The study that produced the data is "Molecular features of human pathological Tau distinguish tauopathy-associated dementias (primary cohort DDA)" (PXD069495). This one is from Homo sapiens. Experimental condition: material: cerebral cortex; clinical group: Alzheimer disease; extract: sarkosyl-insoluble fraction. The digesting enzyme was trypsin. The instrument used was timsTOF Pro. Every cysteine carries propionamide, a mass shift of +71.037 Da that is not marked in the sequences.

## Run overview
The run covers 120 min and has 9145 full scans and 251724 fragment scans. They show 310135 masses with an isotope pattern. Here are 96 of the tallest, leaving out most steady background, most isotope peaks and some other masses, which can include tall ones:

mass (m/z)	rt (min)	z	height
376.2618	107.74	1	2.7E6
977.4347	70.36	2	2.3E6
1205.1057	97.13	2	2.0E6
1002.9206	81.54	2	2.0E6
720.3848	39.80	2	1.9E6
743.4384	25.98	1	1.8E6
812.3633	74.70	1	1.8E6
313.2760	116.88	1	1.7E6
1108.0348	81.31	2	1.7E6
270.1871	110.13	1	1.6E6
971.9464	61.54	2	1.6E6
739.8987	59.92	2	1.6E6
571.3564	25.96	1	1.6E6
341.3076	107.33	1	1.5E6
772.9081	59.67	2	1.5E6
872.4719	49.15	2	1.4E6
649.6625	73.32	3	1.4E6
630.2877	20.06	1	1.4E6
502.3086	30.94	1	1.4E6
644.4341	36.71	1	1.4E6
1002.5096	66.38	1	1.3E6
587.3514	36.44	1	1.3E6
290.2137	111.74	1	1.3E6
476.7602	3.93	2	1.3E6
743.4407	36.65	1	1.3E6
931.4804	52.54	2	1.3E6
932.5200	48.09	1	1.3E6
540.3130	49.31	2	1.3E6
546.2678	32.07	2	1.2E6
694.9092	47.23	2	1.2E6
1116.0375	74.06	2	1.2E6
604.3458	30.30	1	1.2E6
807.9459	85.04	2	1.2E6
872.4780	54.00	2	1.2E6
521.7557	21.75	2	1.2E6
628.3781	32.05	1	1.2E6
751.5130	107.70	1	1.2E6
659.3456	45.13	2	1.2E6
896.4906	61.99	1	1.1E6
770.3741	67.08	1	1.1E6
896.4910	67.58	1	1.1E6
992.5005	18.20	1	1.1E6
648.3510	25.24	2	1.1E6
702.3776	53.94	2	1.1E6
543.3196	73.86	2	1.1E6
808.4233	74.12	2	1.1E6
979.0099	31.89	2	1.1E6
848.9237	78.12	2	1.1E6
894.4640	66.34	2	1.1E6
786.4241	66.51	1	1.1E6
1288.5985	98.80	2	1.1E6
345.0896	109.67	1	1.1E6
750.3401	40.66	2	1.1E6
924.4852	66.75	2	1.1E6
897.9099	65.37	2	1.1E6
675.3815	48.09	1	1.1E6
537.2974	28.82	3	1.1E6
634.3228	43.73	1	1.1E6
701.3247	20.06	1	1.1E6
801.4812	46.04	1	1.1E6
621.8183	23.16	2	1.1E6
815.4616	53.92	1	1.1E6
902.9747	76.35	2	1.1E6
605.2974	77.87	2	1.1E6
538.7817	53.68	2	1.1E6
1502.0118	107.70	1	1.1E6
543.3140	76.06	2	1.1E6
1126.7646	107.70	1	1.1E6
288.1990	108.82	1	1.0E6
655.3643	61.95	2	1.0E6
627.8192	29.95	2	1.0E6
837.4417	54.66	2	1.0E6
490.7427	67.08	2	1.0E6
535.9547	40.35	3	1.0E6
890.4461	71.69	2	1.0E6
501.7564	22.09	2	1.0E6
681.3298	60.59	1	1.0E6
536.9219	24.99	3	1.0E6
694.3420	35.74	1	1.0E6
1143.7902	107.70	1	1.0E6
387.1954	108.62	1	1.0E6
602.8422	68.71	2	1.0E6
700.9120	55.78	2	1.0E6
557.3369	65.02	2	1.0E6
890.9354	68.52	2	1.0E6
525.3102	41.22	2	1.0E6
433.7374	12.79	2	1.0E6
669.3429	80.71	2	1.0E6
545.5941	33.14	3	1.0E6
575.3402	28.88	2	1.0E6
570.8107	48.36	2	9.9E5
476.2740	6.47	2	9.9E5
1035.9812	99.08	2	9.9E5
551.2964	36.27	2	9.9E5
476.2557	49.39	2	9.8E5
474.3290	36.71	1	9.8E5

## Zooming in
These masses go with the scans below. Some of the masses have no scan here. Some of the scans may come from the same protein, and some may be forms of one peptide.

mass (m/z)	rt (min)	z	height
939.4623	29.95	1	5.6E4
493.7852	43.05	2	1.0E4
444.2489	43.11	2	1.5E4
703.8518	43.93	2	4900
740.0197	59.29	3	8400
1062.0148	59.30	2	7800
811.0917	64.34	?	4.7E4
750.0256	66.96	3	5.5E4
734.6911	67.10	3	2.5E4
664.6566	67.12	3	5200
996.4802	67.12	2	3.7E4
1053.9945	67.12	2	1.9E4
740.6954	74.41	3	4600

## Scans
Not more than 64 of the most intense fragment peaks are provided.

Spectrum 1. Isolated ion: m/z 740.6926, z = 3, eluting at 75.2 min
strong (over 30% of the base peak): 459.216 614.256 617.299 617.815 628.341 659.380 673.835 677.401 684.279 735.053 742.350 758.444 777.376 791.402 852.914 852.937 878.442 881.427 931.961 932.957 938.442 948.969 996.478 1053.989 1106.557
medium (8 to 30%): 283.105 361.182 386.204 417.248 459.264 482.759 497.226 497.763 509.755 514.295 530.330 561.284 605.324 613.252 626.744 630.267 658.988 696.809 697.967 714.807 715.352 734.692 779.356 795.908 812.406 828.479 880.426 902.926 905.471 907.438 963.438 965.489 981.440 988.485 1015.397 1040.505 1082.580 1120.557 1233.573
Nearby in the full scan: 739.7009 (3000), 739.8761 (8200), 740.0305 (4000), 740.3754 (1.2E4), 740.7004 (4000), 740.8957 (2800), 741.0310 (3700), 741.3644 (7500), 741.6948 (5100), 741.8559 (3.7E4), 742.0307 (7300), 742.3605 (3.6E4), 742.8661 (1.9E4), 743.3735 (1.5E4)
Call: LDETGNLMISEGHFASETIR (confidence 0.90)
Source protein: Spectrin alpha chain, non-erythrocytic 1 (SPTAN1, Q13813)
Fragment ions: 996.48 is y18++; 1053.99 is y19++; 673.84 is y12++; 881.43 is y16++; 617.30 is y11++; 931.96 is y17++; 852.91 is y15++; 459.22 is b4; 734.69 is prec-H2O+++; 1233.57 is y11; 795.91 is y14++; 386.20 is int(TGNL); 613.25 is b6-NH3; 630.27 is b6; 605.32 is y5

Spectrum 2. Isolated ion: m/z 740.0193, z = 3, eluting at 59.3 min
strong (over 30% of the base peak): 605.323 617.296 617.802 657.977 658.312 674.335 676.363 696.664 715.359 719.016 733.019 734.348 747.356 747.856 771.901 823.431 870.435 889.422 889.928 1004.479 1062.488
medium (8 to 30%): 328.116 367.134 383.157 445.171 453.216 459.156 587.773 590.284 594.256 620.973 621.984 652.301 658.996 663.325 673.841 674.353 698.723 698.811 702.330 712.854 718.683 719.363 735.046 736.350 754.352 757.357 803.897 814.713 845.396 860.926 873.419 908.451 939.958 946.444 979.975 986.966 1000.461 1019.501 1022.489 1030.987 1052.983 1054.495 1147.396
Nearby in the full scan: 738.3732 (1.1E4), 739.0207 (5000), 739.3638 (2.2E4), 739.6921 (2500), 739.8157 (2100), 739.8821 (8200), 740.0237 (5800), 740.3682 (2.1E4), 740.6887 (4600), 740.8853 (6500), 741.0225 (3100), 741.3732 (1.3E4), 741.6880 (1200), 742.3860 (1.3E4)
Against scan 1, this peptide measures about 2.02 Da lighter. The peaks in common include scan 1's y5, y11++ and y12++. Moved by the same mass, divided by the ion's charge: that scan's y19++ to 1052.98.
Call: LD(-h2o)ETGNLM(ox)ISEGHFASETIR (confidence 0.65) or LDE(-h2o)TGNLM(ox)ISEGHFASETIR (confidence 0.15) or LDET(-h2o)GNLM(ox)ISEGHFASETIR (confidence 0.05)
Source protein: Spectrin alpha chain, non-erythrocytic 1 (SPTAN1, Q13813)
Fragment ions under the best match: 747.86 is y13++ iso1; 747.36 is y13++; 889.42 is y16++; 676.36 is y6; 617.80 is y11++ iso1; 734.35 is prec-NH3+++; 715.36 is y13-CH4SO++; 605.32 is y5; 617.30 is y11++; 1004.48 is y18++; 771.90 is y14-CH4SO++; 719.02 is prec-CH4SO+++ iso1; 823.43 is y7; 939.96 is y17++; 803.90 is y14++; 673.84 is y12++; 1052.98 is y19++; 860.93 is y15++; 328.12 is int(D(-h2o)ET); 594.26 is b6-H2O; 1022.49 is b19++; 718.68 is prec-CH4SO+++; 1054.50 is b10-H2O

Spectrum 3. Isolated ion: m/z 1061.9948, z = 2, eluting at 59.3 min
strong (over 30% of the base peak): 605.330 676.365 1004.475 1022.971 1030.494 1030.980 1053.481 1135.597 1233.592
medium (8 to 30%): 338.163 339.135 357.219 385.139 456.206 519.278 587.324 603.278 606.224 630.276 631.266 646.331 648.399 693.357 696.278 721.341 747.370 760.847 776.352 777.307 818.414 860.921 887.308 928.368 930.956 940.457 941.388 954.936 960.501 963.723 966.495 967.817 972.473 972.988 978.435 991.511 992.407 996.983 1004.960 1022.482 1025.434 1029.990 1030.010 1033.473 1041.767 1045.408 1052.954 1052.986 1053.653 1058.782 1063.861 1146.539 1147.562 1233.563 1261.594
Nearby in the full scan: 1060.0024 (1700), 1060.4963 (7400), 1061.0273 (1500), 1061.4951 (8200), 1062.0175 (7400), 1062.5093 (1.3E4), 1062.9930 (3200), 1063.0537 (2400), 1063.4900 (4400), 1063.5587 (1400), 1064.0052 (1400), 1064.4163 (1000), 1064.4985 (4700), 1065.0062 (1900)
Relative to scan 1, the neutral mass is about 97.08 Da lighter. Recurring here: that scan's y5 and y11. Shifted by that mass, divided by the ion's charge: scan 1's y14++ to 747.37 (y13++ here).
Call: DETGNLM(ox)ISEGHFASETIR (confidence 0.99)
Source protein: Spectrin alpha chain, non-erythrocytic 1 (SPTAN1, Q13813)
Fragment ions: 1053.48 is prec-NH3++; 1004.48 is y18++; 676.37 is y6; 605.33 is y5; 1233.59 is y11; 1052.99 is prec-H2O++; 1029.99 is prec-CH4SO++; 747.37 is y13++; 860.92 is y15++; 385.14 is b4-H2O; 1146.54 is y10; 587.32 is y5-H2O; 930.96 is y17-H2O++; 960.50 is y8; 630.28 is b6; 777.31 is b7

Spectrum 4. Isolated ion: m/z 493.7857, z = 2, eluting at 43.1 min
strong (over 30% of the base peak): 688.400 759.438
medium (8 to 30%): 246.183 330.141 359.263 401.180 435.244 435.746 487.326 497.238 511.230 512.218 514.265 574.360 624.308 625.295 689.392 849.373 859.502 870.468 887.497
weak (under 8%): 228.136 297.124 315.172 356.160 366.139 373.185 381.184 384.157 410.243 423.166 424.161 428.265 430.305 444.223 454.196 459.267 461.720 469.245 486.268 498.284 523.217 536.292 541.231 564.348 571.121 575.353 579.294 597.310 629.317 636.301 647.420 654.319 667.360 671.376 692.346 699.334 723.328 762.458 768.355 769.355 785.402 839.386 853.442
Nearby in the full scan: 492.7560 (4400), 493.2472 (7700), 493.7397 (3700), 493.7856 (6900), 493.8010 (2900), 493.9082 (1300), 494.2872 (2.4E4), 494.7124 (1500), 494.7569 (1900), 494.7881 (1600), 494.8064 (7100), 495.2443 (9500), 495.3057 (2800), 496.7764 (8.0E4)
Call: VQANSGAIVK (confidence 0.99)
Source protein: Spectrin alpha chain, non-erythrocytic 1 (SPTAN1, Q13813)
Fragment ions: 759.44 is y8; 688.40 is y7; 870.47 is y9-NH3; 574.36 is y6; 401.18 is int(QANS); 487.33 is y5; 887.50 is y9; 435.75 is y9-NH3++; 330.14 is int(ANSG); 246.18 is y2; 359.26 is y3; 435.24 is y9-H2O++; 671.38 is y7-NH3; 228.14 is b2; 430.31 is y4

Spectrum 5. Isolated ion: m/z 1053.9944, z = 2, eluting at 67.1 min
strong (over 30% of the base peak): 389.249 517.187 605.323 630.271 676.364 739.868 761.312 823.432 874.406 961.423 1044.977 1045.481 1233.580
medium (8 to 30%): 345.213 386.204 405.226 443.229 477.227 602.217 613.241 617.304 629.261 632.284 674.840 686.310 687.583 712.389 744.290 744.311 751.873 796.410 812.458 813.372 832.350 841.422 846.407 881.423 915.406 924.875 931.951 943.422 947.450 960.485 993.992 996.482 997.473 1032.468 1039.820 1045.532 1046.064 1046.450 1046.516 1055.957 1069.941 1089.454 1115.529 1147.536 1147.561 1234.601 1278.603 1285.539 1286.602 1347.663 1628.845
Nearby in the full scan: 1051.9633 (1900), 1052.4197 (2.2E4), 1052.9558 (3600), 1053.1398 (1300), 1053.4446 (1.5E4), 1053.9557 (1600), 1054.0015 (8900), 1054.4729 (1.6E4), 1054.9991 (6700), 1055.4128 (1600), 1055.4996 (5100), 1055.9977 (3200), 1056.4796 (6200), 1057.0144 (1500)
Against scan 3, this peptide measures about 16.00 Da lighter. Recurring here: scan 3's b6, y5, y6, y8 and y11. Shifted by that mass, divided by the ion's charge: that scan's b7 to 761.31, y18++ to 996.48.
Call: DETGNLMISEGHFASETIR (confidence 0.99)
Source protein: Spectrin alpha chain, non-erythrocytic 1 (SPTAN1, Q13813)
Fragment ions: 630.27 is b6; 1045.48 is prec-NH3++; 676.36 is y6; 1044.98 is prec-H2O++; 761.31 is b7; 1233.58 is y11; 605.32 is y5; 823.43 is y7; 874.41 is b8; 961.42 is b9; 389.25 is y3; 517.19 is b5; 996.48 is y18++; 960.49 is y8; 931.95 is y17++; 744.29 is b7-NH3; 613.24 is b6-NH3; 943.42 is b9-H2O; 881.42 is y16++; 386.20 is int(TGNL); 617.30 is y11++

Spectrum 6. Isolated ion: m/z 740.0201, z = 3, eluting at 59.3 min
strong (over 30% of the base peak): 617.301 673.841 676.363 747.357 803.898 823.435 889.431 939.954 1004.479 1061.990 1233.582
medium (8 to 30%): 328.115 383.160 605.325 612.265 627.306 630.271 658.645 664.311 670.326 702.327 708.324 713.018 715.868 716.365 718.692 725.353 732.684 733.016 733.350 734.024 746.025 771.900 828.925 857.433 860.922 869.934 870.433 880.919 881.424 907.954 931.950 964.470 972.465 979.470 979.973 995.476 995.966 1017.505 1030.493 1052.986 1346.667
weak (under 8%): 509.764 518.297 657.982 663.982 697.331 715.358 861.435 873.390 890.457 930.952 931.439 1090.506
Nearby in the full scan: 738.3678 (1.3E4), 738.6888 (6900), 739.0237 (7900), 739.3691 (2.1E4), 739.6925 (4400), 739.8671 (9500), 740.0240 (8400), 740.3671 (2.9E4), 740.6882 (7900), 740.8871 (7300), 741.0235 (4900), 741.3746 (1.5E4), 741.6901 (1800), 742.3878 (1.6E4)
Call: no reliable match

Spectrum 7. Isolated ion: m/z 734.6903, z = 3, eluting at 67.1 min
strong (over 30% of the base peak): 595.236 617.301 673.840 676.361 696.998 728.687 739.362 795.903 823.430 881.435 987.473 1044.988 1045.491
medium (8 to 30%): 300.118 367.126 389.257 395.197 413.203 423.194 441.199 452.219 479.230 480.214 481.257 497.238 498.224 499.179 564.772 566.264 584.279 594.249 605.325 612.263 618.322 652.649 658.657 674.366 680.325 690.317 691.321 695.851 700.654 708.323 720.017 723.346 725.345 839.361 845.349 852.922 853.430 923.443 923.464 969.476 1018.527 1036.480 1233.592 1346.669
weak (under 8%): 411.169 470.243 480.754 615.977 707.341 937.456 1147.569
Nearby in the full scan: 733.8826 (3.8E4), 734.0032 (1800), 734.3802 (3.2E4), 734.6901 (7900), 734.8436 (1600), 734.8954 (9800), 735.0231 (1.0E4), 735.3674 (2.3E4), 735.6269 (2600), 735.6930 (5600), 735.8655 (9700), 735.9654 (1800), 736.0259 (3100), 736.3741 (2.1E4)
Against scan 1, this peptide measures about 18.01 Da lighter. Shared peaks include scan 1's y5, y11, y11++, y12++, y14++, y15++ and y16++. Moved by the same mass, divided by the ion's charge: that scan's b4 to 441.20, b6 to 612.26, y18++ to 987.47, y19++ to 1044.99.
Call: LDET(-h2o)GNLMISEGHFASETIR (confidence 0.55) or LDE(-h2o)TGNLMISEGHFASETIR (confidence 0.30)
Source protein: Spectrin alpha chain, non-erythrocytic 1 (SPTAN1, Q13813)
Fragment ions under the best match: 617.30 is y11++; 739.36 is y13++; 881.44 is y16++; 673.84 is y12++; 823.43 is y7; 987.47 is y18++; 1045.49 is y19++ iso1; 697.00 is y19+++; 676.36 is y6; 728.69 is prec-H2O+++; 795.90 is y14++; 1044.99 is y19++; 595.24 is b6-NH3; 853.43 is y15++ iso1; 1233.59 is y11; 658.66 is y18+++; 423.19 is b4-H2O; 612.26 is b6; 498.22 is b5; 441.20 is b4; 413.20 is a4; 708.32 is b7-NH3; 605.33 is y5; 725.35 is b7; 852.92 is y15++; 480.21 is b5-H2O; 839.36 is b8-NH3; 389.26 is y3; 1036.48 is y19-NH3++; 594.25 is b6-H2O; 690.32 is b13++; 969.48 is b9; 1346.67 is y12; 564.77 is y10-H2O++; 480.75 is y8++; 707.34 is b7-H2O

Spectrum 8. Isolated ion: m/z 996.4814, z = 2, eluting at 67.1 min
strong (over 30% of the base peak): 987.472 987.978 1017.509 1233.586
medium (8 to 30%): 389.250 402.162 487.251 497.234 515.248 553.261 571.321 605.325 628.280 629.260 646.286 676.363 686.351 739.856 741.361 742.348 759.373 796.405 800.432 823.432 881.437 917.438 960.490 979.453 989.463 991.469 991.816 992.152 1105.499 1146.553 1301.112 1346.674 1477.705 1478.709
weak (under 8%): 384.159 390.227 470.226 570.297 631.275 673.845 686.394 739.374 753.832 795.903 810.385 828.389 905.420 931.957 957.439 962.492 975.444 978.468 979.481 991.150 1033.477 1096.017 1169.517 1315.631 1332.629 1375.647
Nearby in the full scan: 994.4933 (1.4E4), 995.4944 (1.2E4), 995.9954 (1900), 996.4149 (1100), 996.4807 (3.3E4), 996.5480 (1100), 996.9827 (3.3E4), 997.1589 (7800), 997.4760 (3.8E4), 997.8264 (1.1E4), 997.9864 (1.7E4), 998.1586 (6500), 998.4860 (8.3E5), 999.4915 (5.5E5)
Compared with scan 5, the neutral mass is about 115.03 Da lighter. The two peak together, so the shorter may have broken off the longer in the ion source. Recurring here: scan 5's y3, y5, y6, y7, y8, y11, y16++ and y17++. Shifted by that mass: that scan's b5 to 402.16 (b4 here), b6 to 515.25 (b5 here), b7 to 646.29 (b6 here), b8 to 759.37 (b7 here).
Call: ETGNLMISEGHFASETIR (confidence 0.99)
Source protein: Spectrin alpha chain, non-erythrocytic 1 (SPTAN1, Q13813)
Fragment ions: 987.98 is prec-H2O++ iso1; 987.47 is prec-H2O++; 1233.59 is y11; 1017.51 is y9; 1346.67 is y12; 823.43 is y7; 759.37 is b7; 515.25 is b5; 605.33 is y5; 646.29 is b6; 676.36 is y6; 628.28 is b6-H2O; 1146.55 is y10; 497.23 is b5-H2O; 881.44 is y16++; 629.26 is b6-NH3; 742.35 is b7-NH3; 487.25 is a5; 389.25 is y3; 960.49 is y8; 741.36 is b7-H2O; 1478.71 is y13 iso1; 402.16 is b4; 1477.71 is y13; 931.96 is y17++; 957.44 is b9-H2O; 795.90 is y14++; 975.44 is b9; 1169.52 is b11; 673.85 is y12++; 828.39 is b8-H2O

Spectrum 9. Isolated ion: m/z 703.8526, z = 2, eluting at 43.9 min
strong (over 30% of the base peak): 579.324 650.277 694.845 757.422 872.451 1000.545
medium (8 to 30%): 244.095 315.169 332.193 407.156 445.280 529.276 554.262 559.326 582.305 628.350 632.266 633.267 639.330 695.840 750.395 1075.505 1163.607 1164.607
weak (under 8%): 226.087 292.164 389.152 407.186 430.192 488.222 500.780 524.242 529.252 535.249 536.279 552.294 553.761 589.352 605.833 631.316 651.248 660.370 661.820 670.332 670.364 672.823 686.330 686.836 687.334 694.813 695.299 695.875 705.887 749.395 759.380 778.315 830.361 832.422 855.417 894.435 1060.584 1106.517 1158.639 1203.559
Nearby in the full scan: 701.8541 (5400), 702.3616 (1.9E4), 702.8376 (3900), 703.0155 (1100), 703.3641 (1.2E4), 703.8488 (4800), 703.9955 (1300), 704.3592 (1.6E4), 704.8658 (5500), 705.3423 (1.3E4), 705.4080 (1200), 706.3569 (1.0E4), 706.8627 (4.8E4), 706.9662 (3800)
Call: ENYKDPTNLQGK (confidence 0.99)
Source protein: Spectrin alpha chain, non-erythrocytic 1 (SPTAN1, Q13813)
Fragment ions: 757.42 is y7; 694.85 is prec-H2O++; 872.45 is y8; 650.28 is b5; 1000.55 is y9; 632.27 is b5-H2O; 582.31 is y10++; 332.19 is y3; 1075.51 is b9; 445.28 is y4; 639.33 is y11++; 407.16 is b3; 315.17 is y3-NH3; 1164.61 is y10 iso1; 244.10 is b2; 559.33 is y5; 1163.61 is y10; 529.25 is b9-H2O++; 226.09 is b2-H2O; 535.25 is b4; 389.15 is b3-H2O; 500.78 is y9++; 855.42 is y8-NH3; 1203.56 is b10; 292.16 is int(YK); 830.36 is b7-H2O; 660.37 is y6

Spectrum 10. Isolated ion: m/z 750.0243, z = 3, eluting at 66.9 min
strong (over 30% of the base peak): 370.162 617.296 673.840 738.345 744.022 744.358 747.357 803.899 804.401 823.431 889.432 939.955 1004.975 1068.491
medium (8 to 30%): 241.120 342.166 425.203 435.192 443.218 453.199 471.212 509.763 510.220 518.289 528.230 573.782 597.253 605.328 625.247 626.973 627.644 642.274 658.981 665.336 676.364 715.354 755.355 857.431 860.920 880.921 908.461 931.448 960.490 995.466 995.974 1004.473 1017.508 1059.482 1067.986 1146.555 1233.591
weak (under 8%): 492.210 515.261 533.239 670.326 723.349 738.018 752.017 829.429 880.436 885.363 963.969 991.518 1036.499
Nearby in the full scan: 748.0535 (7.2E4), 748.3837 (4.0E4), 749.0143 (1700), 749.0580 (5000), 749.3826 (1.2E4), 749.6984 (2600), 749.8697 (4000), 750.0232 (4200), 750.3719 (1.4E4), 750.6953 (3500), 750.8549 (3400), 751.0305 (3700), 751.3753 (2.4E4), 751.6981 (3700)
Relative to scan 1, the neutral mass is about 28.00 Da heavier. The peaks in common include that scan's y5, y11, y11++ and y12++.
Call: (fo)-LDETGNLMISEGHFASETIR (confidence 0.75) or LDET(fo)GNLMISEGHFASETIR (confidence 0.15)
Source protein: Spectrin alpha chain, non-erythrocytic 1 (SPTAN1, Q13813)
Fragment ions under the best match: 617.30 is y11++; 744.36 is prec-H2O+++ iso1; 673.84 is y12++; 823.43 is y7; 744.02 is prec-H2O+++; 676.36 is y6; 605.33 is y5; 1233.59 is y11; 1017.51 is y9; 518.29 is y4; 1146.56 is y10; 573.78 is y10++; 960.49 is y8; 885.36 is b8-NH3

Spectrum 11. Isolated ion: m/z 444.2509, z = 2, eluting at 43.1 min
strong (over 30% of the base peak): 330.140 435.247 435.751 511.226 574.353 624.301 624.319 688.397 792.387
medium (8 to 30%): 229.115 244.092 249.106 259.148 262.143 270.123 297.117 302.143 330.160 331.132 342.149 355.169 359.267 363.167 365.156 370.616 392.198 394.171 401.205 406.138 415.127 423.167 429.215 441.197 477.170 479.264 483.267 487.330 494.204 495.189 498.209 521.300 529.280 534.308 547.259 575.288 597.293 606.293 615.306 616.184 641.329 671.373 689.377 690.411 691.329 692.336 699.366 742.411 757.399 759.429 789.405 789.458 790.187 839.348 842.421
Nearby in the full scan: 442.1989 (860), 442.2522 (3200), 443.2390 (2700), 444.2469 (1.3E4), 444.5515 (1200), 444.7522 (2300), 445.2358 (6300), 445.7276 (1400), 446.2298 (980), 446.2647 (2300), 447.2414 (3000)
Against scan 4, this peptide measures about 99.07 Da lighter. Shared peaks include that scan's y3, y5, y6, y7 and y8.
Call: QANSGAIVK (confidence 0.99)
Source protein: Spectrin alpha chain, non-erythrocytic 1 (SPTAN1, Q13813)
Fragment ions: 511.23 is b6-H2O; 688.40 is y7; 574.35 is y6; 624.30 is b7-H2O; 330.14 is int(ANSG); 435.75 is prec-H2O++ iso1; 435.25 is prec-H2O++; 359.27 is y3; 487.33 is y5; 759.43 is y8; 671.37 is y7-NH3; 297.12 is b3-NH3; 742.41 is y8-NH3

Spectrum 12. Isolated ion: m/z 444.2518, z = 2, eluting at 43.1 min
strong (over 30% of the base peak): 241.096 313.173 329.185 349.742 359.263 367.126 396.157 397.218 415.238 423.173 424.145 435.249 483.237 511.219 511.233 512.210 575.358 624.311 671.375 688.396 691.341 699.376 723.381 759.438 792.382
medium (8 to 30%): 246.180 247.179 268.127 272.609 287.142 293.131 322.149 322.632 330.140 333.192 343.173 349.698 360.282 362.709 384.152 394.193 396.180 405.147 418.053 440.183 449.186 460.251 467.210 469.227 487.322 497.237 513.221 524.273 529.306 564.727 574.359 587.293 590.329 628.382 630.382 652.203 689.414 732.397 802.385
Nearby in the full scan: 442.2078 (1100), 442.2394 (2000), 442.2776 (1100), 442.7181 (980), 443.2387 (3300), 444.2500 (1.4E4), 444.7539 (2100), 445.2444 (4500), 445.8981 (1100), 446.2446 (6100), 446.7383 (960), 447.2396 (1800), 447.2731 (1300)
The same precursor as scan 11 and at about the same time. The peaks in common include that scan's y3, y5, y6, y7 and y8.
Call: QANSGAIVK (confidence 0.99)
Source protein: Spectrin alpha chain, non-erythrocytic 1 (SPTAN1, Q13813)
Fragment ions: 688.40 is y7; 624.31 is b7-H2O; 511.22 is b6-H2O; 435.25 is prec-H2O++; 671.38 is y7-NH3; 759.44 is y8; 512.21 is b6-NH3; 359.26 is y3; 723.38 is b8-H2O; 440.18 is b5-H2O; 574.36 is y6; 330.14 is int(ANSG); 246.18 is y2; 487.32 is y5; 384.15 is b4-NH3

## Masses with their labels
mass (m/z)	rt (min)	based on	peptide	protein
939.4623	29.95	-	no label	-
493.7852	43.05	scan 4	VQANSGAIVK	SPTAN1
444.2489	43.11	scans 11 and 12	QANSGAIVK	SPTAN1
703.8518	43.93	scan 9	ENYKDPTNLQGK	SPTAN1
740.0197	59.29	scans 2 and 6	LD(-h2o)ETGNLM(ox)ISEGHFASETIR (site uncertain)	SPTAN1
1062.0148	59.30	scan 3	DETGNLM(ox)ISEGHFASETIR	SPTAN1
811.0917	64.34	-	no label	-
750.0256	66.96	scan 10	(fo)-LDETGNLMISEGHFASETIR (site uncertain)	SPTAN1
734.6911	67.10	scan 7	LDET(-h2o)GNLMISEGHFASETIR (site uncertain)	SPTAN1
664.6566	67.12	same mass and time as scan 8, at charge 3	ETGNLMISEGHFASETIR	SPTAN1
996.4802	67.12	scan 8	ETGNLMISEGHFASETIR	SPTAN1
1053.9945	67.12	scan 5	DETGNLMISEGHFASETIR	SPTAN1
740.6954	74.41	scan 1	LDETGNLMISEGHFASETIR	SPTAN1

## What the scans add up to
- Scans 1, 2, 3, 4, 5, 7, 8, 9, 10, 11 and 12: 6 peptides of Spectrin alpha chain, non-erythrocytic 1 (SPTAN1, Q13813). These scans cover residues 70-81 and 92-121 of its 2472 residues.